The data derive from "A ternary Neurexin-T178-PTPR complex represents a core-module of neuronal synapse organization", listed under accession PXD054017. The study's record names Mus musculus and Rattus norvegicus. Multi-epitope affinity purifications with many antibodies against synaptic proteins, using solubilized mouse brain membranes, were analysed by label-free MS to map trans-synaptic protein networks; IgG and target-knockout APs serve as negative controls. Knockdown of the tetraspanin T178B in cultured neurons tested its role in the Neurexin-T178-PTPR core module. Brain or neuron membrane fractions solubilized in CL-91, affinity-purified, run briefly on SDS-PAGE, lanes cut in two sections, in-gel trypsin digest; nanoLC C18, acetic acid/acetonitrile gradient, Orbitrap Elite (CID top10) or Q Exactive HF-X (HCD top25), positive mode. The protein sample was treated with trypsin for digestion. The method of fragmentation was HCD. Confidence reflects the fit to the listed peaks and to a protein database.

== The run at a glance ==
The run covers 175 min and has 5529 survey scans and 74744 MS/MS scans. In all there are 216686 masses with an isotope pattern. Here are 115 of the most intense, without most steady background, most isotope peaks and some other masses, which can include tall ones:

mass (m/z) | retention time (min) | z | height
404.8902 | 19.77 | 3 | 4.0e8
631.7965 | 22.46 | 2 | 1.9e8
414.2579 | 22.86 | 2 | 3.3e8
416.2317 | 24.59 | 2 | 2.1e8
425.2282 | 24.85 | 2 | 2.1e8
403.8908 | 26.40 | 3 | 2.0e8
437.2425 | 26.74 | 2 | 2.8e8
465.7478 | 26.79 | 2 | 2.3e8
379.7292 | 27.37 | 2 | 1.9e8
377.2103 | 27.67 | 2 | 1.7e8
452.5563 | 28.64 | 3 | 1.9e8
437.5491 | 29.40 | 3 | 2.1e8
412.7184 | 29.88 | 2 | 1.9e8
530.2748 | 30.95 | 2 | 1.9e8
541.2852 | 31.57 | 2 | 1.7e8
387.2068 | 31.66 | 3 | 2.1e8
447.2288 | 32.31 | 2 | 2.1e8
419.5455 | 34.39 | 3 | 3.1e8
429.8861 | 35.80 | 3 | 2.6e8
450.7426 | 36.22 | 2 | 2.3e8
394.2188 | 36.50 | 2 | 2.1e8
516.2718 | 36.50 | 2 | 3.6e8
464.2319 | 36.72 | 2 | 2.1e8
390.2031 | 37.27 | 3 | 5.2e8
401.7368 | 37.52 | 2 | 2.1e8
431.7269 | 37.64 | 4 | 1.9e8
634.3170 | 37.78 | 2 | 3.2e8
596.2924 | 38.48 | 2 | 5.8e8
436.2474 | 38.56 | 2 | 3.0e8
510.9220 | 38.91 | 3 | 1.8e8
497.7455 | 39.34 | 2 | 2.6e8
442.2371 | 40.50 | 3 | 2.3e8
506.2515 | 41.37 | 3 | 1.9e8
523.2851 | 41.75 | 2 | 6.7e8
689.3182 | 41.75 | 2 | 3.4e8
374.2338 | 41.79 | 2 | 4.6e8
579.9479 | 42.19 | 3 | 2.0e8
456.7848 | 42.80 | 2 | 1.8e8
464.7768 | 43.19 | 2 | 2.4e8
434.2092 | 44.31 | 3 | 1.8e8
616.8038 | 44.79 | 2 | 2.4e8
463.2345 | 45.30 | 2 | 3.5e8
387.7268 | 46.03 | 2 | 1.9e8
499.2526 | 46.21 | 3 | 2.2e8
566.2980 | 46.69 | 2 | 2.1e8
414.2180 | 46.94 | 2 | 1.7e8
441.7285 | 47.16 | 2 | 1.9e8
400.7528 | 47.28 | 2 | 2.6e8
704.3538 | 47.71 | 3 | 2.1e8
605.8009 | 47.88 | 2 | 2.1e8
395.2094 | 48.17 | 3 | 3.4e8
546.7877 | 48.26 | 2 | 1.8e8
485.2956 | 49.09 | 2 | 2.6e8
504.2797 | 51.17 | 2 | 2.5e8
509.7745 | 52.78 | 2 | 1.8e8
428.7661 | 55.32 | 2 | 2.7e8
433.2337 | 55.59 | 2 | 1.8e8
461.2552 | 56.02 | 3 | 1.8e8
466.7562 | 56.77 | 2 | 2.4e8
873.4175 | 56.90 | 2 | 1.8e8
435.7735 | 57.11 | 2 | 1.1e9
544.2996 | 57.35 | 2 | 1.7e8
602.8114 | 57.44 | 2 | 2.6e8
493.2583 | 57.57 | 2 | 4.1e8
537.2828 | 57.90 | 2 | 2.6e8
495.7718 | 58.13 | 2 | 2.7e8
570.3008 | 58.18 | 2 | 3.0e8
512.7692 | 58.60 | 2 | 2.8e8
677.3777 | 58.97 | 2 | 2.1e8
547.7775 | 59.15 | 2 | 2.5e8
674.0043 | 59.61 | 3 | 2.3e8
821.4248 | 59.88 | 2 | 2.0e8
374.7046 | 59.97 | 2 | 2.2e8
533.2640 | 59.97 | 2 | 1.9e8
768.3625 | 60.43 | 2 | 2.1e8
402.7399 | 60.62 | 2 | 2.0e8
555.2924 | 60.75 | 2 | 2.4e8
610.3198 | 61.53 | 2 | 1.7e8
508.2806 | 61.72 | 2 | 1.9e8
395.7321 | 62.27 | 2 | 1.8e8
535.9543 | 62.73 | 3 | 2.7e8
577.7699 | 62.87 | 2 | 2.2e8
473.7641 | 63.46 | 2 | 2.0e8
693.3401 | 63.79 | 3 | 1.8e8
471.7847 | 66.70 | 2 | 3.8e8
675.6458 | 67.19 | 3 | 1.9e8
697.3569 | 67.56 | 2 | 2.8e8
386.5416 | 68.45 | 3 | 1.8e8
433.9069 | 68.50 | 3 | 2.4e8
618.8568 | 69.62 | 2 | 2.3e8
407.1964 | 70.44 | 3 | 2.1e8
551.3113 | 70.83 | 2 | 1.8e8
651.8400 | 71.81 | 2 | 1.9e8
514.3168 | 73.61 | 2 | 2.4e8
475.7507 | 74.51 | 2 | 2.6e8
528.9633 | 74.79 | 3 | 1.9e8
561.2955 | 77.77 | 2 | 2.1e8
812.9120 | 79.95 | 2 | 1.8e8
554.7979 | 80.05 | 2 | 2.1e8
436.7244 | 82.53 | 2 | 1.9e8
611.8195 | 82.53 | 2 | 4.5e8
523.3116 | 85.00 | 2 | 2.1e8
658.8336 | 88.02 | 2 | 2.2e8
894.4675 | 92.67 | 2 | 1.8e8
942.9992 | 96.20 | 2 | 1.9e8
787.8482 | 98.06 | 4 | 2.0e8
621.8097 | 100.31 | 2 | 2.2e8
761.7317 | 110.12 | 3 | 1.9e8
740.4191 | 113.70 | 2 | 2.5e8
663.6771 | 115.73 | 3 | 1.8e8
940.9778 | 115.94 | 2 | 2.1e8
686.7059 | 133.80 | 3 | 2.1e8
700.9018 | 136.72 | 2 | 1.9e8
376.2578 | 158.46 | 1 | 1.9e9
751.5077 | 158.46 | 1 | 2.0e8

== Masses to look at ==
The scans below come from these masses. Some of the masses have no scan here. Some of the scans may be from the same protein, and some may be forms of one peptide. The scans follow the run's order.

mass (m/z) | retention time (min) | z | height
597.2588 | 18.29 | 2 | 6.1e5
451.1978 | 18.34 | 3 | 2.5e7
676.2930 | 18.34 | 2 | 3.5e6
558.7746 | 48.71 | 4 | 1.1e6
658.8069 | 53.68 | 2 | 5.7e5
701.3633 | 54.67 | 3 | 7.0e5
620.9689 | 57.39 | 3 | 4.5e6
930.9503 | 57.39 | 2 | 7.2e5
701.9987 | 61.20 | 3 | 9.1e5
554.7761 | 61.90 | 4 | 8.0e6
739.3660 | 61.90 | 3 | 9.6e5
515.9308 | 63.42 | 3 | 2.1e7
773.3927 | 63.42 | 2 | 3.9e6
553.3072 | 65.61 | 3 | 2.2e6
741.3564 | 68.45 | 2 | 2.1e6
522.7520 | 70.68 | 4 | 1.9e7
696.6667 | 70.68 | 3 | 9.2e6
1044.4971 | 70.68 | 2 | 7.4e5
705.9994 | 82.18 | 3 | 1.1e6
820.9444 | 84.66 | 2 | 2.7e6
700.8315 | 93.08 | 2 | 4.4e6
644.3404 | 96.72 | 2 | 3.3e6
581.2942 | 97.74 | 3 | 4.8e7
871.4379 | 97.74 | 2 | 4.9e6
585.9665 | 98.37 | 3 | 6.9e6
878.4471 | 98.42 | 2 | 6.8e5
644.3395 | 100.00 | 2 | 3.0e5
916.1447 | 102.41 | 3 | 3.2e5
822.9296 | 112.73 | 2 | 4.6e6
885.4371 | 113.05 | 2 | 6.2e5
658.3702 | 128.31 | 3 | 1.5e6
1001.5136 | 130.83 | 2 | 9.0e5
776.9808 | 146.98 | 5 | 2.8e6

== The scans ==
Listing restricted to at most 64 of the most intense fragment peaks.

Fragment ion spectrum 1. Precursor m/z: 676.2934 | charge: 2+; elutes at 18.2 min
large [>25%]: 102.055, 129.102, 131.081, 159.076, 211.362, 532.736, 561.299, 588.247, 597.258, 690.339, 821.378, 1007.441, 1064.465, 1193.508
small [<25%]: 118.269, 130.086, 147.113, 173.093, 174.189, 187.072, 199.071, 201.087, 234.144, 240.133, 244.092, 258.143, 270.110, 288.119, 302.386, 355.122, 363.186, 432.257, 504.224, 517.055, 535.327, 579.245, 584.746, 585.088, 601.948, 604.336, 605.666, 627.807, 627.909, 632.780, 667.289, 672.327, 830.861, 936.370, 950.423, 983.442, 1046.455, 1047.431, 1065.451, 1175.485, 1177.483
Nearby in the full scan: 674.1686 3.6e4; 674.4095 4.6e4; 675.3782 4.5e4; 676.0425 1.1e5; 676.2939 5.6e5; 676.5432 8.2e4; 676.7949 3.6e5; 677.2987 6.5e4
Peak annotations: b2 = 159.08, y9 = 1064.47, a2 = 131.08, y1-H2O = 129.10, y10²⁺ = 597.26, y6 = 821.38, y9²⁺ = 532.74, y10-H2O²⁺ = 588.25, y8 = 1007.44, Imm-E = 102.06, y10 = 1193.51, y5 = 690.34, y4 = 561.30, y7 = 950.42, y9+i = 1065.45, y1 = 147.11, precursor-H2O²⁺ = 667.29, y3 = 432.26, y11²⁺ = 632.78, int(EG) = 187.07, y9-NH3 = 1047.43, b3 = 288.12, y8²⁺ = 504.22, y1-NH3 = 130.09, int(EGG) = 244.09, y9-H2O = 1046.46, int(AE) = 201.09, b3-H2O = 270.11, y5-H2O = 672.33, int(AE-CO) = 173.09, y2-H2O = 258.14
Proposed peptides:
- SAEGGEMEEREK: near certain, 99%
Protein: Calcium-transporting ATPase (Atp2b3, A2ALL9)

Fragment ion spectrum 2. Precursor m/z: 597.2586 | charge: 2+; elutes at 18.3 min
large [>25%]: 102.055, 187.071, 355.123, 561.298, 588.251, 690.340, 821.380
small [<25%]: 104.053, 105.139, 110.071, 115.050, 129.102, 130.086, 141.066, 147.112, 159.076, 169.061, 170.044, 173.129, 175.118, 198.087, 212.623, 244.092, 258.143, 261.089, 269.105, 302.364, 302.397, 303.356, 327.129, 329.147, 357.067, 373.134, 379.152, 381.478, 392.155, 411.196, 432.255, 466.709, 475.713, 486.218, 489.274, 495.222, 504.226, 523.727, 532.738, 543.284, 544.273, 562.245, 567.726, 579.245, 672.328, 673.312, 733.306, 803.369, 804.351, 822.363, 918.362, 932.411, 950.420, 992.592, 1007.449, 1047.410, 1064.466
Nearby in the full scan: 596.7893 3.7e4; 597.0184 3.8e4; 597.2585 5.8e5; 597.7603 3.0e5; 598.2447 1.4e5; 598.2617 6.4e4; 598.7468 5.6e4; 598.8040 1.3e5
Compared with scan 1, the neutral mass is about 158.07 Da lighter. Recurring here: scan 1's y4, y5, y6, y7, y8, y8²⁺, y9 and y9²⁺.
Peak annotations: precursor-H2O²⁺ = 588.25, y6 = 821.38, y5 = 690.34, b2 = 187.07, b4-H2O = 355.12, y4 = 561.30, a1 = 102.06, y9²⁺ = 532.74, b2-H2O = 169.06, y1-H2O = 129.10, y6²⁺ = 411.20, y8²⁺ = 504.23, y3 = 432.26, y8 = 1007.45, y5-H2O = 672.33, b3 = 244.09, y1 = 147.11, y9 = 1064.47, y7-H2O²⁺ = 466.71, y4-H2O = 543.28, y1-NH3 = 130.09, b4 = 373.13, Imm-M = 104.05, y7-H2O = 932.41, y7 = 950.42, b9 = 1047.41, int(EM) = 261.09, y6-H2O = 803.37, y8-H2O²⁺ = 495.22, a2 = 159.08, b8 = 918.36, y6-NH3 = 804.35, y5-NH3 = 673.31, y7²⁺ = 475.71, y2-H2O = 258.14, y4-NH3 = 544.27, y9-H2O²⁺ = 523.73, int(GG) = 115.05
Proposed peptides:
- EGGEMEEREK: near certain, 99%
Protein: Calcium-transporting ATPase (Atp2b3, A2ALL9)

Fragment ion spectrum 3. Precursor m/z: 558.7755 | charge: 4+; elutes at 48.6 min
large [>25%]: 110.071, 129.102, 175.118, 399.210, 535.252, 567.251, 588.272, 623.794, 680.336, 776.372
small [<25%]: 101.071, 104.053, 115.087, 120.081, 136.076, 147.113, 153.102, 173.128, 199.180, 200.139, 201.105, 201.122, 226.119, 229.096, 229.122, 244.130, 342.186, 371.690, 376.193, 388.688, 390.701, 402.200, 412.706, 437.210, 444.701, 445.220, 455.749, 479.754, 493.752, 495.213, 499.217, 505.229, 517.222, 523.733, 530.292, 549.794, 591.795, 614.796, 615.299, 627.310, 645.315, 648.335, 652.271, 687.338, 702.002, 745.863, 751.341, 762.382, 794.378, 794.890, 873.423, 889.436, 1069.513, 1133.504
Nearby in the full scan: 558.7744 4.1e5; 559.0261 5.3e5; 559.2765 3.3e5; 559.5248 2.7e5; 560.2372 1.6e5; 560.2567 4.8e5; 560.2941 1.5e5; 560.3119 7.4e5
Peak annotations: y11²⁺ = 567.25, y12²⁺ = 623.79, y13²⁺ = 680.34, Imm-H = 110.07, y11-CH4SO²⁺ = 535.25, y1 = 175.12, y6-CH4SO = 588.27, y12-CH4SO²⁺ = 591.80, y6 = 652.27, y13-CH4SO²⁺ = 648.34, y8²⁺ = 444.70, int(PM-CO) = 201.11, b8²⁺ = 437.21, y7 = 751.34, y10²⁺ = 523.73, b6 = 645.32, b6-H2O = 627.31, y5 = 505.23, y4 = 376.19, int(LS) = 201.12, int(PM) = 229.10, y15²⁺ = 794.38, y7-CH4SO = 687.34, b9²⁺ = 493.75, b8 = 873.42, int(PML) = 342.19, b4 = 402.20, y12-H2O²⁺+i = 615.30, y20³⁺ = 702.00, y15²⁺+i = 794.89, Imm-M = 104.05, int(DK) = 244.13, b7²⁺ = 371.69, y8-CH4SO²⁺ = 412.71, y15-CH4SO²⁺ = 762.38, y14²⁺ = 745.86, y12-H2O²⁺ = 614.80, b5 = 530.29, y11 = 1133.50, int(LS-CO) = 173.13, y9²⁺ = 495.21, y11-CH4SO = 1069.51
Proposed peptides:
- KSADKDPMLLSGTHVM[+15.9949]EGSGR: near certain, 99%
Protein: Calcium-transporting ATPase (Atp2b3, A2ALL9)

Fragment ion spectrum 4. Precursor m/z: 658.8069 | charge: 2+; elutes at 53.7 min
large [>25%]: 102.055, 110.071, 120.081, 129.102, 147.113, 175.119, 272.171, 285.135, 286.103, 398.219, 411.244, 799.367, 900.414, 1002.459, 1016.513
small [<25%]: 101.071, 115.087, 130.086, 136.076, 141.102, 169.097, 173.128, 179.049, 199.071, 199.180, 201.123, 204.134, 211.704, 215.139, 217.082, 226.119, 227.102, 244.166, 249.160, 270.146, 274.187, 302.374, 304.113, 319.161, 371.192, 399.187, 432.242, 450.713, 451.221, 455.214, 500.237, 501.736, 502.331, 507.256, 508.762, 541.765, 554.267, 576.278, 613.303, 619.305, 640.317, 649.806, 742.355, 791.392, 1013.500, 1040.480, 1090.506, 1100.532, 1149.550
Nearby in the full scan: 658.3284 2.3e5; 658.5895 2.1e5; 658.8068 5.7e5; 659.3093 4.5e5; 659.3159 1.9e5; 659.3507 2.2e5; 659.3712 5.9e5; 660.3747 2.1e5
Peak annotations: y7 = 799.37, y8 = 900.41, y1 = 175.12, Imm-H = 110.07, b3-H2O = 286.10, a1 = 102.06, y3 = 411.24, y2 = 274.19, int(SL-CO) = 173.13, y8²⁺ = 450.71, int(SL) = 201.12, y10 = 1100.53, y5 = 613.30, b3 = 304.11, precursor-H2O²⁺ = 649.81, b2-H2O = 199.07, b4-H2O = 399.19, b2 = 217.08, y6 = 742.36, b5-H2O = 500.24, y9²⁺ = 507.26, y9 = 1013.50, y10-H2O²⁺ = 541.77, int(LT) = 215.14, y8²⁺+i = 451.22
Proposed peptides:
- ESSLTGESDHVR: near certain, 99%
Protein: Calcium-transporting ATPase (Atp2b3, A2ALL9)

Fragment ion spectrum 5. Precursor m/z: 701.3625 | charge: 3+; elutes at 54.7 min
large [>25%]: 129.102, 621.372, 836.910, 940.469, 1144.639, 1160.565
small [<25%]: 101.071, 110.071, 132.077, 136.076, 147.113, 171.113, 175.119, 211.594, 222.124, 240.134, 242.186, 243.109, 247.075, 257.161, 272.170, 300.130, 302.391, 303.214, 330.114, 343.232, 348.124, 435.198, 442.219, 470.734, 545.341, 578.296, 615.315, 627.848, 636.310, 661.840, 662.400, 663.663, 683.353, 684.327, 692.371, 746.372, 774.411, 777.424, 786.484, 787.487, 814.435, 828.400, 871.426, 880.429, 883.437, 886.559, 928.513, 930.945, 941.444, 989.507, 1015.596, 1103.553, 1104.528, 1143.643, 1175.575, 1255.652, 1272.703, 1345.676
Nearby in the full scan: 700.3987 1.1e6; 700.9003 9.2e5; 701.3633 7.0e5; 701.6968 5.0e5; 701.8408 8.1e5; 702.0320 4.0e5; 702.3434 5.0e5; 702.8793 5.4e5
Peak annotations: y15²⁺ = 836.91, y1 = 175.12, y17²⁺ = 930.95, b2 = 242.19, y16²⁺ = 880.43, y10 = 1175.58, y2 = 303.21, y4 = 545.34, y6 = 774.41, y9 = 1104.53, y15-NH3²⁺ = 828.40, y12 = 1345.68, b3 = 343.23, b8 = 814.44, y11-NH3²⁺ = 636.31, y16-H2O²⁺ = 871.43, y18³⁺ = 663.66, y8 = 989.51
Proposed peptides:
- LKTSPTEGLADNTNDLEKR: near certain, 99%
Protein: Calcium-transporting ATPase (Atp2b3, A2ALL9)
Likely co-fragmented peptide: NQGYYDYVKPR (2+), giving b2 = 243.11, y2 = 272.17, b3 = 300.13, y5 = 662.40, y6 = 777.42, y8 = 1103.55, y9 = 1160.57

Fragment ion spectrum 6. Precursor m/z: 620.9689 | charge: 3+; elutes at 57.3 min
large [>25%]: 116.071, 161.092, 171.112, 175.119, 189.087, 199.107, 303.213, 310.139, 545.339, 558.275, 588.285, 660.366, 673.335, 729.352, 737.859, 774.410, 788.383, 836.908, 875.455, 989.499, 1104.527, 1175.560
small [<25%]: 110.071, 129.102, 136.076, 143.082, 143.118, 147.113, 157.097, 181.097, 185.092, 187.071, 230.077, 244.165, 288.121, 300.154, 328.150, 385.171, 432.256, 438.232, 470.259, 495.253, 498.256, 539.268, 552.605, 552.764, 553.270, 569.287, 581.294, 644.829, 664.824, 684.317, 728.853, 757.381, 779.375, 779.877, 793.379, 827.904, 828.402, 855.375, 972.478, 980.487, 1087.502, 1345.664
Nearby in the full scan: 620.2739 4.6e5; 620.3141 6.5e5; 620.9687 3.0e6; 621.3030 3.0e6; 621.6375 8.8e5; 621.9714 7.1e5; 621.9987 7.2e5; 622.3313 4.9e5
Compared with scan 5, the neutral mass is about 241.18 Da lighter. Recurring here: that scan's y2, y4, y6, y8, y9, y10, y12 and y15²⁺.
Peak annotations: a2 = 161.09, y15³⁺ = 558.28, y12²⁺ = 673.34, y15²⁺ = 836.91, int(GL) = 171.11, b2 = 189.09, y14²⁺ = 788.38, y13²⁺ = 737.86, y10²⁺ = 588.29, int(PT) = 199.11, y2 = 303.21, y10 = 1175.56, y6 = 774.41, y1 = 175.12, y9 = 1104.53, y4 = 545.34, int(PTE-H2O) = 310.14, y8 = 989.50, y13-NH3²⁺ = 729.35, y7 = 875.46, y5 = 660.37, y13-H2O²⁺ = 728.85, int(PT-H2O) = 181.10, int(PTEGL) = 498.26, y3 = 432.26, y8²⁺ = 495.25, int(PTE) = 328.15, int(DN) = 230.08, int(GL-CO) = 143.12, int(TEG) = 288.12, int(PTEG) = 385.17, y9²⁺+i = 553.27, y11²⁺ = 644.83, y14-NH3²⁺ = 779.88, y15-NH3²⁺ = 828.40, int(EGL) = 300.15, y12 = 1345.66, int(EG) = 187.07, y14-H2O²⁺ = 779.38, y9²⁺ = 552.76, int(SP) = 185.09, y7²⁺ = 438.23, int(PTEGLA) = 569.29, y8-NH3 = 972.48, y12-NH3²⁺ = 664.82, int(SP-CO) = 157.10, y15-H2O²⁺ = 827.90
Proposed peptides:
- TSPTEGLADNTNDLEKR: near certain, 99%
Protein: Calcium-transporting ATPase (Atp2b3, A2ALL9)

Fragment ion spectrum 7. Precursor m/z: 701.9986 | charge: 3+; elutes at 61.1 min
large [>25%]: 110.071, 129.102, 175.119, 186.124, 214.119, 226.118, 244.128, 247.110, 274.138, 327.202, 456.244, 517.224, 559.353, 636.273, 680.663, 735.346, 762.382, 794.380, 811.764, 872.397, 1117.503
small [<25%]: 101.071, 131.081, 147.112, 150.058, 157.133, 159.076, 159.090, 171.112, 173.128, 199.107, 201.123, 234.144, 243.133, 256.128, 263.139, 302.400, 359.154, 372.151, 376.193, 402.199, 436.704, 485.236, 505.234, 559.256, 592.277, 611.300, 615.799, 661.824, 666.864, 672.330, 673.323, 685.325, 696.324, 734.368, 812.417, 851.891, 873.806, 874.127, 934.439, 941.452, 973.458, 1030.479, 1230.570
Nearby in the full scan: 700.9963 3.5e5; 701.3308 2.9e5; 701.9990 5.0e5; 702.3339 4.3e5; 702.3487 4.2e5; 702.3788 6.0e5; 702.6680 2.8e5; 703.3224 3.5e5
Relative to scan 3, this peptide measures about 128.10 Da lighter. Shared peaks include scan 3's y1, y4, y5 and y15²⁺. Shifted by that mass: that scan's b5 to 402.20 (b4 here), b6 to 517.22 (b5 here).
Peak annotations: y15²⁺ = 794.38, b5 = 517.22, y6 = 636.27, y15-CH4SO²⁺ = 762.38, precursor-CH4SO³⁺ = 680.66, y11 = 1117.50, Imm-H = 110.07, y7 = 735.35, y1 = 175.12, y8 = 872.40, y4 = 376.19, a2 = 131.08, b2 = 159.08, y10 = 1030.48, y5 = 505.23, b13²⁺ = 685.33, y8²⁺ = 436.70, precursor-NH3³⁺ = 696.32, y9 = 973.46, y12 = 1230.57, y13²⁺ = 672.33, b7-H2O²⁺ = 372.15, y11²⁺ = 559.26, y16²⁺ = 851.89, b4 = 402.20, int(DKD) = 359.15, y12²⁺ = 615.80, b9-H2O²⁺ = 485.24
Proposed peptides:
- SADKDPM[+15.9949]LLSGTHVMEGSGR: near certain, 99%
Protein: Calcium-transporting ATPase (Atp2b3, A2ALL9)

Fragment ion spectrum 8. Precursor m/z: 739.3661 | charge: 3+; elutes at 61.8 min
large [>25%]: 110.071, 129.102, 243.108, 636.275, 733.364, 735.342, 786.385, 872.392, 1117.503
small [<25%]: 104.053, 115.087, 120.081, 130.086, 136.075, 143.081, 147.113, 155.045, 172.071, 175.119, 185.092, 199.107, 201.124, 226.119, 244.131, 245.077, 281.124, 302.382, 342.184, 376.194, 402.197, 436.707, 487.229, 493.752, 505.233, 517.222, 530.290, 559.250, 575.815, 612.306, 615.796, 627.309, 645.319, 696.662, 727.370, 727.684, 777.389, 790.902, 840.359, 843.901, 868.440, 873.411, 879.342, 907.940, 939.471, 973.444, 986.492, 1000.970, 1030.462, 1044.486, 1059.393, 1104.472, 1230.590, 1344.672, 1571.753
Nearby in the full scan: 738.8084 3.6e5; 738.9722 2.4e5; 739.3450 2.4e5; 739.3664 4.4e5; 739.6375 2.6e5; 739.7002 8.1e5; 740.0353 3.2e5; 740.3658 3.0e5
Relative to scan 3, the neutral mass is about 16.00 Da lighter. Shared peaks include scan 3's b4, b5, b6, b8, b9²⁺, y1, y4 and y5. Shifted by that mass, divided by the ion's charge: that scan's y6 to 636.28, y7 to 735.34, y8²⁺ to 436.71, y11 to 1117.50, y11²⁺ to 559.25.
Peak annotations: y6 = 636.28, y15²⁺ = 786.39, y11 = 1117.50, y7 = 735.34, y8 = 872.39, precursor-H2O³⁺ = 733.36, Imm-H = 110.07, b8 = 873.41, y4 = 376.19, y12 = 1230.59, y8²⁺ = 436.71, y10 = 1030.46, b4 = 402.20, y16²⁺ = 843.90, b6-H2O = 627.31, b6 = 645.32, b9²⁺ = 493.75, y17²⁺ = 907.94, y20³⁺ = 696.66, y5 = 505.23, y1 = 175.12, y20²⁺ = 1044.49, y11²⁺ = 559.25, y9²⁺ = 487.23, int(DK) = 244.13, y9 = 973.44, int(PML) = 342.18, b2-NH3 = 199.11, b15²⁺ = 790.90, b9 = 986.49, Imm-M = 104.05, b5 = 530.29, y15 = 1571.75, b13 = 1344.67, y19²⁺ = 1000.97, y15-H2O²⁺ = 777.39, y12²⁺ = 615.80, int(LS) = 201.12
Proposed peptides:
- KSADKDPMLLSGTHVMEGSGR: near certain, 99%
Protein: Calcium-transporting ATPase (Atp2b3, A2ALL9)

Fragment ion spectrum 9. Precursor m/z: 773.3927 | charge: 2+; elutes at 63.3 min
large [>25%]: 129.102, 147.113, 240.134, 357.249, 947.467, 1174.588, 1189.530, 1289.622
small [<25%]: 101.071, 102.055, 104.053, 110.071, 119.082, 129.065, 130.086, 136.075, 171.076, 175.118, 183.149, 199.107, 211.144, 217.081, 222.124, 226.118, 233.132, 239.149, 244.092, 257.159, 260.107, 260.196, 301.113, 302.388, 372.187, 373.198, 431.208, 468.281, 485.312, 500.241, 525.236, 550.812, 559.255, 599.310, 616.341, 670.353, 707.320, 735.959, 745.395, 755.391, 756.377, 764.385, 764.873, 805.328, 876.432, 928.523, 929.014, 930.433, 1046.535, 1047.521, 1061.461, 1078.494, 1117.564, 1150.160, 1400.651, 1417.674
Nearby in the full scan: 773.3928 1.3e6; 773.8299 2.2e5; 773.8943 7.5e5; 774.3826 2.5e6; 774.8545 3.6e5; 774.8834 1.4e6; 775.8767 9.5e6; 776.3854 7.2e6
Peak annotations: y3 = 357.25, y1-H2O = 129.10, y8 = 947.47, y12 = 1289.62, b11 = 1189.53, y1 = 147.11, y11 = 1174.59, b2-NH3 = 240.13, int(PL-CO) = 183.15, b9 = 930.43, y7 = 876.43, precursor-NH3²⁺ = 764.87, y9 = 1046.54, y5 = 616.34, Imm-Q = 101.07, b6 = 599.31, y13 = 1417.67, b3 = 372.19, b2-H2O = 239.15, y1-NH3 = 130.09, b2 = 257.16, b10 = 1061.46, int(PL) = 211.14, Imm-M = 104.05, b7 = 670.35, y6 = 745.40, y10 = 1117.56, y2 = 260.20, y13-NH3 = 1400.65, y9+i = 1047.52, int(QD) = 244.09, int(QP) = 226.12, Imm-E = 102.06, b5 = 500.24, precursor-H2O²⁺ = 764.39, int(GA) = 129.07, y4-NH3 = 468.28, y4 = 485.31, int(MQ) = 260.11, int(QDG) = 301.11
Proposed peptides:
- KQDGAVAMEMQPLK: near certain, 99%
Protein: Calcium-transporting ATPase (Atp2b3, A2ALL9)

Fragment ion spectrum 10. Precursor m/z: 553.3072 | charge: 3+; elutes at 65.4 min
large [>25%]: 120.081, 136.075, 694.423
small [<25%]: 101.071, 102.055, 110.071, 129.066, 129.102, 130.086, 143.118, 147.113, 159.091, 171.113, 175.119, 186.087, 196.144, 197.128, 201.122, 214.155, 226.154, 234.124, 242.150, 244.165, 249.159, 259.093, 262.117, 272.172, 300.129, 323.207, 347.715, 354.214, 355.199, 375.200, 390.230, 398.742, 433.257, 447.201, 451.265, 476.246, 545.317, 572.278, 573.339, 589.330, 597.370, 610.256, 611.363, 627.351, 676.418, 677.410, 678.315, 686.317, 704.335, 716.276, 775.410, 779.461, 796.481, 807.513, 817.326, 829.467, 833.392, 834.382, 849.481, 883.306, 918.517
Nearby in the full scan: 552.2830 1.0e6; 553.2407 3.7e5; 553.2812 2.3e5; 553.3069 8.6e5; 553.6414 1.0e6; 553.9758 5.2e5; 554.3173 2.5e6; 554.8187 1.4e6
Peak annotations: y6 = 694.42, Imm-F = 120.08, Imm-Y = 136.08, a2 = 214.16, y6²⁺ = 347.72, y5 = 597.37, int(PPKQ) = 451.27, b7-H2O = 833.39, y1-H2O = 129.10, b7-NH3 = 834.38, y3-H2O = 354.21, a1 = 101.07, y1 = 147.11, y2 = 244.17, int(PPK) = 323.21, b6 = 704.34, int(NFI) = 375.20, b5-H2O = 572.28, y2-H2O = 226.15, y7 = 807.51, b2 = 242.15, int(NF) = 262.12, int(GQN) = 300.13, y1-NH3 = 130.09, y3-NH3 = 355.20, int(GQ) = 186.09, y11²⁺ = 627.35, int(GQNF) = 447.20, int(NF-CO) = 234.12
Proposed peptides:
- QIYGQNFIPPKQPK: near certain, 99%
Protein: Calcium-transporting ATPase (Atp2b3, A2ALL9)

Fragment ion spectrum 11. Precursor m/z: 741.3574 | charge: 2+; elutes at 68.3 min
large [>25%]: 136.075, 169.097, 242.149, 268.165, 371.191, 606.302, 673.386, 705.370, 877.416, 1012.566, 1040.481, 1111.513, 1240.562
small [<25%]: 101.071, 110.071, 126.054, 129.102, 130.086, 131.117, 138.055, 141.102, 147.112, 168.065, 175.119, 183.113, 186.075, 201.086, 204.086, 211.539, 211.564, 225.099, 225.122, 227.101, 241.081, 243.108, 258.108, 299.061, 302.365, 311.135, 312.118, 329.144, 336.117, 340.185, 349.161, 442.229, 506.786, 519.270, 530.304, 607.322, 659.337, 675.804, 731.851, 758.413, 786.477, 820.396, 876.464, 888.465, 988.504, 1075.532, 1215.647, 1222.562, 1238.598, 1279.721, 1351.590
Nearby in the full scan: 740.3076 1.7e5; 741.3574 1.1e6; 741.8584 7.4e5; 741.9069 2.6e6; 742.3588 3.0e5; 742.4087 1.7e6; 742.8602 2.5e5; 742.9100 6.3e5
Peak annotations: y8 = 877.42, y11 = 1240.56, b2 = 242.15, y9 = 1040.48, y10 = 1111.51, Imm-Y = 136.08, y6 = 705.37, y5 = 606.30, b3 = 371.19, y1 = 175.12, b2-NH3 = 225.12, int(QEA) = 329.14, int(QE) = 258.11, y7 = 820.40, y4 = 519.27, y12-H2O²⁺ = 675.80, Imm-Q = 101.07, b4 = 442.23, y12-NH3 = 1351.59, y11-H2O = 1222.56, y2 = 349.16, int(EA) = 201.09, int(QEA-H2O) = 311.14, int(YGD) = 336.12
Proposed peptides:
- IQEAYGDVSGLC[+71.0371]R: very likely, 90%
Protein: Calcium-transporting ATPase (Atp2b3, A2ALL9)

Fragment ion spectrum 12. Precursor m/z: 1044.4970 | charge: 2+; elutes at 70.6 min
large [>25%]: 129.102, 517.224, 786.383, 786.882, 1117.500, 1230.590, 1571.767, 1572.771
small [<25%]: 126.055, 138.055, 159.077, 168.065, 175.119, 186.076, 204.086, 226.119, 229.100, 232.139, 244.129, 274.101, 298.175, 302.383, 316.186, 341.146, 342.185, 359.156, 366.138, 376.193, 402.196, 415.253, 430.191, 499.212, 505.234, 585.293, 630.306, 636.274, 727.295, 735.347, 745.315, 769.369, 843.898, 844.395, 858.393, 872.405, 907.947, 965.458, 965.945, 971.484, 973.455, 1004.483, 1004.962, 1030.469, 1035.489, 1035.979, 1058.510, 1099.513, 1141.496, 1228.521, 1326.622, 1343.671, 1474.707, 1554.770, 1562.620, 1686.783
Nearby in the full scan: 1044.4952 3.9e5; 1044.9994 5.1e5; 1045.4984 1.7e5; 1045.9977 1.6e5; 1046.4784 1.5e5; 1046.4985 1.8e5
Compared with scan 7, this peptide measures about 15.99 Da lighter. The peaks in common include that scan's y5, y6, y7, y8, y9, y10, y11 and y12. Moved by the same mass, divided by the ion's charge: that scan's y15²⁺ to 786.38, y16²⁺ to 843.90.
Peak annotations: b5 = 517.22, y15+i = 1572.77, y15 = 1571.77, y11 = 1117.50, y15²⁺+i = 786.88, y12 = 1230.59, y15²⁺ = 786.38, int(DK) = 244.13, y10 = 1030.47, y4 = 376.19, y6 = 636.27, b5-H2O = 499.21, b8 = 858.39, y13 = 1343.67, precursor-NH3²⁺ = 1035.98, b4 = 402.20, y17²⁺ = 907.95, y8 = 872.41, int(DKD) = 359.16, b9 = 971.48, y16 = 1686.78, b3 = 274.10, int(PM) = 229.10, precursor-H2O²⁺ = 1035.49, int(PML) = 342.19, y16²⁺+i = 844.40, y7 = 735.35, y9 = 973.46, y1 = 175.12, y5 = 505.23, b2 = 159.08, y16²⁺ = 843.90, b7 = 745.32, b10 = 1058.51, y18²⁺ = 965.46, y14 = 1474.71, int(ADKD) = 430.19, y2 = 232.14, b7-H2O = 727.30, y18²⁺+i = 965.95
Proposed peptides:
- SADKDPMLLSGTHVMEGSGR: near certain, 99%
Protein: Calcium-transporting ATPase (Atp2b3, A2ALL9)

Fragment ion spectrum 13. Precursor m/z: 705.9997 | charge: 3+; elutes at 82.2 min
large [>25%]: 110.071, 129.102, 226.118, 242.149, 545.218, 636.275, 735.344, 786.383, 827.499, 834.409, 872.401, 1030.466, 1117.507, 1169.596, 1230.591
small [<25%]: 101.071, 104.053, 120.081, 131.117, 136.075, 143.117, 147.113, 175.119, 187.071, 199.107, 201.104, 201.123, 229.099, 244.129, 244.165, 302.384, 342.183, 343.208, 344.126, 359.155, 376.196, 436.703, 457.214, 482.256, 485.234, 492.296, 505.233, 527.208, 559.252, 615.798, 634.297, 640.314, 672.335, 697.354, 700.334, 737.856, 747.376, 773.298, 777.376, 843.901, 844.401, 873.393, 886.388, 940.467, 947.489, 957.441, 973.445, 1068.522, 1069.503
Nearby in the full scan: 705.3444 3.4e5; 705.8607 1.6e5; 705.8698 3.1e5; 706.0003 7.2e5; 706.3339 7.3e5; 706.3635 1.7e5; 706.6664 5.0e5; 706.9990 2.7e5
Relative to scan 12, the neutral mass is about 28.00 Da heavier. The peaks in common include scan 12's y7, y8, y9, y10, y11, y12, y15²⁺ and y16²⁺. Shifted by that mass: scan 12's b2 to 187.07, b5 to 545.22, b7 to 773.30, b8 to 886.39.
Peak annotations: y15²⁺ = 786.38, y6 = 636.28, b5 = 545.22, y7 = 735.34, Imm-H = 110.07, y11 = 1117.51, y8 = 872.40, y10 = 1030.47, y12 = 1230.59, y1 = 175.12, int(PML) = 342.18, y4 = 376.20, int(DK) = 244.13, int(PM) = 229.10, y16²⁺+i = 844.40, y13²⁺ = 672.34, y8²⁺ = 436.70, b8 = 886.39, y5 = 505.23, y16²⁺ = 843.90, y12²⁺ = 615.80, y11²⁺ = 559.25, b7 = 773.30, b2 = 187.07, precursor-NH3³⁺ = 700.33, b5-H2O = 527.21, Imm-M = 104.05, b10-NH3 = 1069.50, int(LS) = 201.12, y8+i = 873.39, int(DPML) = 457.21, int(DPM) = 344.13, y15-H2O²⁺ = 777.38, y14²⁺ = 737.86, int(PM-CO) = 201.10, y9 = 973.45, int(DKD) = 359.16
Proposed peptides:
- [+27.9949]-SADKDPMLLSGTHVMEGSGR: toss-up, 60%
- S[+27.9949]ADKDPMLLSGTHVMEGSGR: long shot, 25%
Protein: Calcium-transporting ATPase (Atp2b3, A2ALL9)

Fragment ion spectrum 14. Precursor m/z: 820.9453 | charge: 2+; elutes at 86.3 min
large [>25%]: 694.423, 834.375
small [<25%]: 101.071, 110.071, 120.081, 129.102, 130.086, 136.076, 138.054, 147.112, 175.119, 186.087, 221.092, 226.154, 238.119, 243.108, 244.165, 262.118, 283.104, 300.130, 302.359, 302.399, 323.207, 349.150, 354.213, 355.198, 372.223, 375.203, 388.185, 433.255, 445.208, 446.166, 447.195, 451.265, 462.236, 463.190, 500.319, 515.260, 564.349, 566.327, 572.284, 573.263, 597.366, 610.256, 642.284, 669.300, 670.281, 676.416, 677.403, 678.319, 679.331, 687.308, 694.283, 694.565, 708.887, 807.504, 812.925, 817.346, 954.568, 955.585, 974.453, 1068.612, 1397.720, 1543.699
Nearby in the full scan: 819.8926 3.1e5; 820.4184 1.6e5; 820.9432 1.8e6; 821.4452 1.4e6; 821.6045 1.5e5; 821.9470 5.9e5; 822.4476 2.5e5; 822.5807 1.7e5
Compared with scan 10, the neutral mass is about 17.02 Da lighter. The peaks in common include scan 10's y1, y2, y5, y6 and y7. Shifted by that mass: scan 10's b6 to 687.31.
Peak annotations: y6 = 694.42, b7 = 834.38, Imm-Y = 136.08, int(PPKQ) = 451.27, y2 = 244.17, b6 = 687.31, int(YGQ) = 349.15, int(PPK) = 323.21, y7 = 807.50, b3 = 388.19, b5 = 573.26, y5 = 597.37, y9 = 1068.61, y3-H2O = 354.21, b4 = 445.21, y1-H2O = 129.10, y2-H2O = 226.15, int(YGQN) = 463.19, y3-NH3 = 355.20, y8 = 954.57, int(GQN) = 300.13, int(IYGQ) = 462.24, b6-NH3 = 670.28, y1 = 147.11, int(GQ) = 186.09, int(YG) = 221.09, Imm-Q = 101.07, y8+i = 955.59, int(NF) = 262.12, y6-NH3 = 677.40, y3 = 372.22, b7-NH3 = 817.35, Imm-F = 120.08, int(GQNF) = 447.20, y4 = 500.32, int(QN) = 243.11, b12 = 1397.72, y1-NH3 = 130.09, b6-H2O = 669.30, int(NFI) = 375.20, y12²⁺ = 708.89
Proposed peptides:
- [-17.0265]-QIYGQNFIPPKQPK: near certain, 99%
Protein: Calcium-transporting ATPase (Atp2b3, A2ALL9)

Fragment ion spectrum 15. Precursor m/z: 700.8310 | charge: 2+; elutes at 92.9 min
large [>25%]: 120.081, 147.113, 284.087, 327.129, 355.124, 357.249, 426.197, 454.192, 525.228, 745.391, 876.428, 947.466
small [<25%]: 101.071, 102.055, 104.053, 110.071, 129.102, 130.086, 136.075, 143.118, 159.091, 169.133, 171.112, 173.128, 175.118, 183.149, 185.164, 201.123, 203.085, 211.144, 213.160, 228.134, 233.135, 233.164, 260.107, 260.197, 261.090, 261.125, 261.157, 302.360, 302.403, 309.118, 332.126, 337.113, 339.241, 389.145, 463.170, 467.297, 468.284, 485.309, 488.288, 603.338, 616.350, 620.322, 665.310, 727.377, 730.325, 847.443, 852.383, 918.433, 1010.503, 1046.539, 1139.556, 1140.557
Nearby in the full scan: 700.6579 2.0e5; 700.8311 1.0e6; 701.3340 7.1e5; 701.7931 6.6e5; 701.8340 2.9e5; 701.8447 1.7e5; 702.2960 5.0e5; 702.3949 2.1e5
Against scan 9, this peptide measures about 145.12 Da lighter. Shared peaks include scan 9's y2, y3, y4, y5, y6, y7, y8 and y9. Moved by the same mass: scan 9's b5 to 355.12 (b4 here), b6 to 454.19 (b5 here), b7 to 525.23 (b6 here).
Peak annotations: b4 = 355.12, y3 = 357.25, y8 = 947.47, b5 = 454.19, y7 = 876.43, a4 = 327.13, a5 = 426.20, b3 = 284.09, b6 = 525.23, y6 = 745.39, y1 = 147.11, y1-H2O = 129.10, y5 = 616.35, y9 = 1046.54, y4-NH3 = 468.28, int(AME) = 332.13, int(AV) = 171.11, int(PL-CO) = 183.15, y1-NH3 = 130.09, int(PL) = 211.14, Imm-Q = 101.07, y2 = 260.20, int(ME) = 261.09, y4-H2O = 467.30, int(AV-CO) = 143.12, Imm-M = 104.05, int(AM) = 203.09, b4-H2O = 337.11, int(AMEM) = 463.17, y4 = 485.31, int(MQ) = 260.11, Imm-E = 102.06, int(GAV) = 228.13, y6-H2O = 727.38, y3-H2O = 339.24, int(EMQ) = 389.15
Proposed peptides:
- [-17.0265]-QDGAVAMEMQPLK: near certain, 99%
Protein: Calcium-transporting ATPase (Atp2b3, A2ALL9)

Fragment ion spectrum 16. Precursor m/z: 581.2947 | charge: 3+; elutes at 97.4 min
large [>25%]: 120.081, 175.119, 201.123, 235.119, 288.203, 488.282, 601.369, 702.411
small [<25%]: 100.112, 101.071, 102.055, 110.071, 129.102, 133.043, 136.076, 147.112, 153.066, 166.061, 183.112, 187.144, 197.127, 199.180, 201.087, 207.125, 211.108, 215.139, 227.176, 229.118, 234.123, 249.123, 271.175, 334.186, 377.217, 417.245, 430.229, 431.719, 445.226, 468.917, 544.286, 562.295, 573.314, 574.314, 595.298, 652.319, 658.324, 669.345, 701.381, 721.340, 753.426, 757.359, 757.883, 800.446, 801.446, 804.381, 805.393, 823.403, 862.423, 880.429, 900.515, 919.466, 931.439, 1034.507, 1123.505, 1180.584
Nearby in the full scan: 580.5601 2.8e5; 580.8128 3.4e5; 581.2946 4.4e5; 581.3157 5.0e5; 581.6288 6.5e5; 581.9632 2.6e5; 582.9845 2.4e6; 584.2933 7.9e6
Peak annotations: y4 = 488.28, a2 = 201.12, y6 = 702.41, Imm-F = 120.08, y5 = 601.37, y2 = 288.20, int(PH) = 235.12, y1 = 175.12, Imm-C(cam) = 133.04, y3 = 417.25, b7-H2O = 658.32, int(TL-CO) = 187.14, int(TL) = 215.14, b8-H2O = 805.39, b9 = 880.43, b2 = 229.12, a1 = 102.06, Imm-H = 110.07, b4-H2O = 445.23, b5-H2O = 544.29, b2-H2O = 211.11, y8 = 919.47, y2-NH3 = 271.18, int(VPH) = 334.19, y7²⁺ = 431.72, y11 = 1180.58, b11-H2O = 1123.51, b8 = 823.40, int(PH-CO) = 207.13, int(PHVGGF) = 595.30, int(AE) = 201.09, b5 = 562.30, int(VP) = 197.13
Proposed peptides:
- EVPHVGGFGC[+57.0215]TLAELR: near certain, 99%
Protein: Calcium-transporting ATPase (Atp2b3, A2ALL9)

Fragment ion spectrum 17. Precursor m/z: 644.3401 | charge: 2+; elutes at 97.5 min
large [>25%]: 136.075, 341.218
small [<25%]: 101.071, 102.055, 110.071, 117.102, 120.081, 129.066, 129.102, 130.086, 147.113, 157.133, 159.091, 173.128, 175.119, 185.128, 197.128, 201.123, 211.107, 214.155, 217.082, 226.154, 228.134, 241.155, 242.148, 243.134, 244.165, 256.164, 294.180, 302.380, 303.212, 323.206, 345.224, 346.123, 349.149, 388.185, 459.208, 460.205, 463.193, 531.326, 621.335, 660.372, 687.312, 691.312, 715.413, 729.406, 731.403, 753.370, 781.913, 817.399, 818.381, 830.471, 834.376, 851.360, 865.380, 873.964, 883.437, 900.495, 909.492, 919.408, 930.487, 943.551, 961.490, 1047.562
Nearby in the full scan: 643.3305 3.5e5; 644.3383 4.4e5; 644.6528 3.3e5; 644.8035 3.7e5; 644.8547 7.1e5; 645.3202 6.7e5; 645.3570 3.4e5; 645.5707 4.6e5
Relative to scan 14, the neutral mass is about 353.21 Da lighter. Shared peaks include scan 14's b3, b6, b7, y1 and y2. Moved by the same mass: scan 14's y6 to 341.22 (y3 here), y9 to 715.41 (y6 here).
Peak annotations: y3 = 341.22, Imm-Y = 136.08, y2 = 244.17, Imm-F = 120.08, b7 = 834.38, y1-H2O = 129.10, y1 = 147.11, y1-NH3 = 130.09, int(YGQ) = 349.15, Imm-Q = 101.07, a2 = 197.13, b6 = 687.31, y8 = 900.50, b3 = 388.19, y6 = 715.41, y2-H2O = 226.15, int(YGQN) = 463.19, y3-H2O = 323.21
Proposed peptides:
- [-17.0265]-QIYGQNFIPPK: near certain, 99%
Protein: Calcium-transporting ATPase (Atp2b3, A2ALL9)

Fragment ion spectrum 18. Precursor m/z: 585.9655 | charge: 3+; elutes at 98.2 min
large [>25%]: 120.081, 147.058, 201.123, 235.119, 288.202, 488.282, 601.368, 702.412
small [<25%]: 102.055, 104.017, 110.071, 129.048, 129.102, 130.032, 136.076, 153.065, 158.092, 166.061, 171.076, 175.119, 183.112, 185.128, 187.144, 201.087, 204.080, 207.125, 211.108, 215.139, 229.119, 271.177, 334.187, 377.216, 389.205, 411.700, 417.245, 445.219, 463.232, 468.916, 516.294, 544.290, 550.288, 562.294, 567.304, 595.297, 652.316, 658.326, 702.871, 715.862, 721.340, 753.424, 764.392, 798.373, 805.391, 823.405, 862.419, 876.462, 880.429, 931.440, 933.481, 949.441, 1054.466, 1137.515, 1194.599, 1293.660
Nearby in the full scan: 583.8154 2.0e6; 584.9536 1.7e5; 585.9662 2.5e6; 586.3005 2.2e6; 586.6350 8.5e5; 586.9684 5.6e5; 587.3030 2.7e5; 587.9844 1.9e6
Against scan 16, the neutral mass is about 14.01 Da heavier. Shared peaks include scan 16's b8, b9, y1, y2, y3, y4, y5 and y6. Moved by the same mass: that scan's y8 to 933.48, y11 to 1194.60.
Peak annotations: y4 = 488.28, y5 = 601.37, y6 = 702.41, a2 = 201.12, y2 = 288.20, Imm-F = 120.08, int(PH) = 235.12, y3 = 417.25, b9-H2O = 862.42, y1 = 175.12, b7-H2O = 658.33, int(TL-CO) = 187.14, b9 = 880.43, Imm-H = 110.07, b8-H2O = 805.39, b2 = 229.12, b4-H2O = 445.22, y7 = 876.46, y14²⁺ = 764.39, y8 = 933.48, b11-H2O = 1137.52, y12 = 1293.66, int(VPH) = 334.19, b5-H2O = 544.29, y11 = 1194.60, y2-NH3 = 271.18, b2-H2O = 211.11, int(TL) = 215.14, a1 = 102.06, b5 = 562.29, b8 = 823.41, int(PHVGGF) = 595.30, int(AE) = 201.09, int(PH-CO) = 207.13, b4 = 463.23, y1-NH3 = 158.09, int(LA) = 185.13, b10 = 1054.47, y13²⁺ = 715.86
Proposed peptides:
- EVPHVGGFGC[+71.0371]TLAELR: very likely, 90%
Protein: Calcium-transporting ATPase (Atp2b3, A2ALL9)

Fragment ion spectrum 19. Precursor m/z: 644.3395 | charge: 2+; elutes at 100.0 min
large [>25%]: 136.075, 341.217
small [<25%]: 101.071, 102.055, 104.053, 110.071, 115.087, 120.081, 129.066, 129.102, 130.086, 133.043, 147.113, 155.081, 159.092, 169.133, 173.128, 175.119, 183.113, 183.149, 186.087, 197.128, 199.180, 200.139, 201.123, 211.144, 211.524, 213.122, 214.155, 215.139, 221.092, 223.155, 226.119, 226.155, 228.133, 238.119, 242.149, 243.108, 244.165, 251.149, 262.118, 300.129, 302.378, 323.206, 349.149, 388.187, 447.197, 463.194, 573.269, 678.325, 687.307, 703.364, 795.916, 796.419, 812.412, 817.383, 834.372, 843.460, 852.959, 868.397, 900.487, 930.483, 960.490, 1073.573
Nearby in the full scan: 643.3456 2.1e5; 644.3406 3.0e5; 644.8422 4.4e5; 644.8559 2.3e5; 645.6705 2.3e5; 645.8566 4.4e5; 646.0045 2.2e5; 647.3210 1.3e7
The same precursor as scan 17, but 2 min later. Shared peaks include that scan's b3, b6, b7, y1, y2, y3 and y8.
Peak annotations: y3 = 341.22, Imm-Y = 136.08, y2 = 244.17, y1-H2O = 129.10, Imm-F = 120.08, b7 = 834.37, y1 = 147.11, int(IP-CO) = 183.15, Imm-Q = 101.07, int(YGQ) = 349.15, a2 = 197.13, y1-NH3 = 130.09, int(IP) = 211.14, b6 = 687.31, y2-H2O = 226.16, y8 = 900.49, b3 = 388.19, int(GQN) = 300.13, y3-H2O = 323.21, int(GQNF) = 447.20, int(YGQN) = 463.19, b5 = 573.27, int(YG) = 221.09, y7 = 843.46, int(NF) = 262.12, int(GQ) = 186.09, int(QN) = 243.11
Proposed peptides:
- [-17.0265]-QIYGQNFIPPK: near certain, 99%
Protein: Calcium-transporting ATPase (Atp2b3, A2ALL9)

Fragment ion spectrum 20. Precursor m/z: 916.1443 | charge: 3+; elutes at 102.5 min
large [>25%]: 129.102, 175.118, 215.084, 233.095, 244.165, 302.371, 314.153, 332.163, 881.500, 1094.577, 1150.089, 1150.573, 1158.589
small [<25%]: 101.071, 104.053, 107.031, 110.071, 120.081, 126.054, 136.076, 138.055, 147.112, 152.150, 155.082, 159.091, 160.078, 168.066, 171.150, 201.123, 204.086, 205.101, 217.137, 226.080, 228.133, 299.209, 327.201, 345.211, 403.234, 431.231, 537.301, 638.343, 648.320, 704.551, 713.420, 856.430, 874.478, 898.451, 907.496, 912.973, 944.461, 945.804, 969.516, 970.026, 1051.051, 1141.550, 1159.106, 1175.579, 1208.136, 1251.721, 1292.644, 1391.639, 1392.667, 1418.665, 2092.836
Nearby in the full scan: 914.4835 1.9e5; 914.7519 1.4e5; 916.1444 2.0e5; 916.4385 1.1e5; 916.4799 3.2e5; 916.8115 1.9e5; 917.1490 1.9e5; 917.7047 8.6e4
Peak annotations: y9 = 881.50, b3-H2O = 314.15, y20²⁺ = 1094.58, b2-H2O = 215.08, y2 = 244.17, y21-NH3²⁺ = 1150.09, b3 = 332.16, y1-H2O = 129.10, b2 = 233.10, y21-NH3²⁺+i = 1150.57, y21²⁺ = 1158.59, y17²⁺ = 912.97, b4 = 431.23, y22²⁺ = 1208.14, y3-H2O = 327.20, y7 = 713.42, y21²⁺+i = 1159.11, Imm-Y = 136.08, a2 = 205.10, y12 = 1251.72, y18²⁺+i = 970.03, int(TV) = 201.12, y3 = 345.21, y1 = 147.11, y19²⁺ = 1051.05, Imm-Q = 101.07, y18²⁺ = 969.52, int(VQ) = 228.13, a4 = 403.23, int(PAPSAL) = 537.30, Imm-M = 104.05, Imm-H = 110.07
Proposed peptides:
- MTVVQSYLGDTHYKEIPAPSALTPK: near certain, 99%
Protein: Calcium-transporting ATPase (Atp2b3, A2ALL9)

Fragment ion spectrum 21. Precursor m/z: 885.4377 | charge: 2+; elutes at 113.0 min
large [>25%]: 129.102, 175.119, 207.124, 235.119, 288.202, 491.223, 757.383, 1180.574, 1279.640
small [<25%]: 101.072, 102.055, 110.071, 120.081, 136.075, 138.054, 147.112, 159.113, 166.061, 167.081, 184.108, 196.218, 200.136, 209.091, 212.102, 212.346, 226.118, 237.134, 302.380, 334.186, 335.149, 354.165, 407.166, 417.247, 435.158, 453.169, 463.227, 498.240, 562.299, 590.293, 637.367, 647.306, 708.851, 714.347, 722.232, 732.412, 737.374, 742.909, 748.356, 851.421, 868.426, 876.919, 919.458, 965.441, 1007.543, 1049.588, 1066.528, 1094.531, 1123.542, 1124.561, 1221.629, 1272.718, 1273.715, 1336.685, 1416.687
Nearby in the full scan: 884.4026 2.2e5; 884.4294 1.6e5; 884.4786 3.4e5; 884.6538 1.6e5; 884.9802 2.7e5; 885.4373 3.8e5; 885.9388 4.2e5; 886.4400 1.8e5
Against scan 16, the neutral mass is about 28.00 Da heavier. Recurring here: that scan's y1, y2, y3, y8 and y11. Shifted by that mass: that scan's b5 to 590.29, b8 to 851.42.
Peak annotations: y11 = 1180.57, int(PH) = 235.12, b4 = 491.22, y14²⁺ = 757.38, y12 = 1279.64, y1 = 175.12, y2 = 288.20, int(PH-CO) = 207.12, precursor-NH3²⁺ = 876.92, Imm-H = 110.07, b5 = 590.29, int(VPH) = 334.19, y8 = 919.46, Imm-F = 120.08, a5 = 562.30, a4 = 463.23, y13²⁺ = 708.85, b3 = 354.17, y10 = 1123.54, y13 = 1416.69, y3 = 417.25, y10+i = 1124.56, int(HV) = 237.13, b8 = 851.42, y9 = 1066.53, Imm-E = 102.06, b6 = 647.31
Proposed peptides:
- [+27.9949]-EVPHVGGFGC[+57.0215]TLAELR: very likely, 85%
Protein: Calcium-transporting ATPase (Atp2b3, A2ALL9)

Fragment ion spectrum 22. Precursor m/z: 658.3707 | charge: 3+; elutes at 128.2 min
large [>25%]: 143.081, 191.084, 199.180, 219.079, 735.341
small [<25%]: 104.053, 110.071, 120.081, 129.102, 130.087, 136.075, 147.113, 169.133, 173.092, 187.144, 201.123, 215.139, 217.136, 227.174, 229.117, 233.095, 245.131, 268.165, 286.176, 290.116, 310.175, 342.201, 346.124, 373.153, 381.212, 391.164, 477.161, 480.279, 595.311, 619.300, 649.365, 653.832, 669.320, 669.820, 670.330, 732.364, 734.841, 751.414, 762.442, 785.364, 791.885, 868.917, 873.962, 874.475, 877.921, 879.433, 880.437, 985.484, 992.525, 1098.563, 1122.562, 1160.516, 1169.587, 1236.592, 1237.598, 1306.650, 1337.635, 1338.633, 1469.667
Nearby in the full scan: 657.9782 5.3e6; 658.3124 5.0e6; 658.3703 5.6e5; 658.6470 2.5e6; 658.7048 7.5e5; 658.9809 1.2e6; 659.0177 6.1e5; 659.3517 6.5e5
Peak annotations: a2 = 199.18, y1 = 147.11, y8-H2O = 880.44, Imm-Y = 136.08, b3 = 342.20, y6 = 670.33, y1-H2O = 129.10, y7 = 785.36, b2 = 227.17, Imm-H = 110.07, y9 = 985.48, y1-NH3 = 130.09, y16²⁺ = 873.96, y12²⁺ = 653.83, y16²⁺+i = 874.48, y10 = 1098.56, y12 = 1306.65
Proposed peptides:
- ILDLLVHAISIN[+0.9840]SAYTTK: near certain, 99%
Protein: Calcium-transporting ATPase (Atp2b3, A2ALL9)

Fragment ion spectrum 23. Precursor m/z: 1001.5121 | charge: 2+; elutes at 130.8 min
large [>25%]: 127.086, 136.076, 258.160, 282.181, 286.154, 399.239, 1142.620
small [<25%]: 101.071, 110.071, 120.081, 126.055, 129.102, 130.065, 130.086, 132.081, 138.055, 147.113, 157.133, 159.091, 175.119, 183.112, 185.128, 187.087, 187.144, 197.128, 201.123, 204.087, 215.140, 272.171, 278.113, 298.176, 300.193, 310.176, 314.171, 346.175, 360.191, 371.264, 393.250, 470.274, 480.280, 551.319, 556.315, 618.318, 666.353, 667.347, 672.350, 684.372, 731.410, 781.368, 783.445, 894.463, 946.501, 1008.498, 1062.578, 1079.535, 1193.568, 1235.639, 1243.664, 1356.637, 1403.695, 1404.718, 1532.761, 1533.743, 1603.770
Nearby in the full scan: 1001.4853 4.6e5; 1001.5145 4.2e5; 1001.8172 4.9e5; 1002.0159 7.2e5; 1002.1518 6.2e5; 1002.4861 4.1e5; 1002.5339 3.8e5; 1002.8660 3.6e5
Peak annotations: b2 = 286.15, y9 = 1142.62, Imm-Y = 136.08, a2 = 258.16, b3 = 399.24, y5 = 684.37, Imm-W = 159.09, y1-H2O = 129.10, y11+i = 1404.72, Imm-F = 120.08, int(LA) = 185.13, y11 = 1403.70, y10 = 1243.66, y1 = 147.11, y7 = 946.50, int(PV) = 197.13, y12 = 1532.76, y4 = 556.32, y13 = 1603.77, y12+i = 1533.74, y6 = 783.45, y5-NH3 = 667.35, int(LAE) = 314.17, Imm-Q = 101.07, y1-NH3 = 130.09, y3 = 393.25, int(PVY) = 360.19, int(LA-CO) = 157.13, b4 = 470.27, int(TPV) = 298.18
Proposed peptides:
- VWLAEC[+57.0215]TPVYVQYFVK: near certain, 99%
Protein: Calcium-transporting ATPase (Atp2b3, A2ALL9)
Likely co-fragmented peptide: ISVVWNDDDSSTLTIYNANIDDAGIYK (3+), giving b2 = 201.12, b3 = 300.19, y2 = 310.18, y4 = 480.28, y5 = 551.32, y6 = 666.35, y7 = 781.37, y8 = 894.46, y9 = 1008.50, y10 = 1079.54, y11 = 1193.57, y12 = 1356.64

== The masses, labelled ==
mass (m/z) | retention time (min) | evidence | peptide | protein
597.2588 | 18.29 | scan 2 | EGGEMEEREK | Atp2b3
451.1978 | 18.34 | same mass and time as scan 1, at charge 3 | SAEGGEMEEREK | Atp2b3
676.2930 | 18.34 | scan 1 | SAEGGEMEEREK | Atp2b3
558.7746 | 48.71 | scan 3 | KSADKDPMLLSGTHVM[+15.9949]EGSGR | Atp2b3
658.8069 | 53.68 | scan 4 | ESSLTGESDHVR | Atp2b3
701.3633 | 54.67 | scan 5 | LKTSPTEGLADNTNDLEKR | Atp2b3
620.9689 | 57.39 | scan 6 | TSPTEGLADNTNDLEKR | Atp2b3
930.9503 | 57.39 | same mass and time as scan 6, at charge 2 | TSPTEGLADNTNDLEKR | Atp2b3
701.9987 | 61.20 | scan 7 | SADKDPM[+15.9949]LLSGTHVMEGSGR | Atp2b3
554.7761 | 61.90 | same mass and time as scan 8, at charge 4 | KSADKDPMLLSGTHVMEGSGR | Atp2b3
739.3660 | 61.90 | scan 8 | KSADKDPMLLSGTHVMEGSGR | Atp2b3
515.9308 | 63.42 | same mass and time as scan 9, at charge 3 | KQDGAVAMEMQPLK | Atp2b3
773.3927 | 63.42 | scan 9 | KQDGAVAMEMQPLK | Atp2b3
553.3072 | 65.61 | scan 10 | QIYGQNFIPPKQPK | Atp2b3
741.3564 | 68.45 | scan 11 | IQEAYGDVSGLC[+71.0371]R | Atp2b3
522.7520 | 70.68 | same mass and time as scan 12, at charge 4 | SADKDPMLLSGTHVMEGSGR | Atp2b3
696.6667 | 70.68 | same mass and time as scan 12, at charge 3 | SADKDPMLLSGTHVMEGSGR | Atp2b3
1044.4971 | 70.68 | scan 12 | SADKDPMLLSGTHVMEGSGR | Atp2b3
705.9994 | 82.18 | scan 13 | [+27.9949]-SADKDPMLLSGTHVMEGSGR (site uncertain) | Atp2b3
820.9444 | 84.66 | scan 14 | [-17.0265]-QIYGQNFIPPKQPK | Atp2b3
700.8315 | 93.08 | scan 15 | [-17.0265]-QDGAVAMEMQPLK | Atp2b3
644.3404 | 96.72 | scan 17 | [-17.0265]-QIYGQNFIPPK | Atp2b3
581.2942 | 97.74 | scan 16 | EVPHVGGFGC[+57.0215]TLAELR | Atp2b3
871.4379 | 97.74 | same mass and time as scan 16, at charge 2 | EVPHVGGFGC[+57.0215]TLAELR | Atp2b3
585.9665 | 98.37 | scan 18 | EVPHVGGFGC[+71.0371]TLAELR | Atp2b3
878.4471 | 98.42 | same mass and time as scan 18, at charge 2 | EVPHVGGFGC[+71.0371]TLAELR | Atp2b3
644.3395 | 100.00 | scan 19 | [-17.0265]-QIYGQNFIPPK | Atp2b3
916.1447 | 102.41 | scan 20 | MTVVQSYLGDTHYKEIPAPSALTPK | Atp2b3
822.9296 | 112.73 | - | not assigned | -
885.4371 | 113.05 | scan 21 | [+27.9949]-EVPHVGGFGC[+57.0215]TLAELR | Atp2b3
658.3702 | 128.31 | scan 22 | ILDLLVHAISIN[+0.9840]SAYTTK | Atp2b3
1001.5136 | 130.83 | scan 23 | VWLAEC[+57.0215]TPVYVQYFVK | Atp2b3
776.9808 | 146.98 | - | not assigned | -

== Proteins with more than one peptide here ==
- Scans 1, 2, 3, 4, 5, 6, 7, 8, 9, 10, 11, 12, 13, 14, 15, 16, 17, 18, 19, 20, 21, 22 and 23: 16 peptides of Calcium-transporting ATPase (Atp2b3, A2ALL9). These scans cover residues 20-35, 49-61, 63-81, 83-96, 241-273, 322-347, 401-416 and 483-525 of its 1173 residues.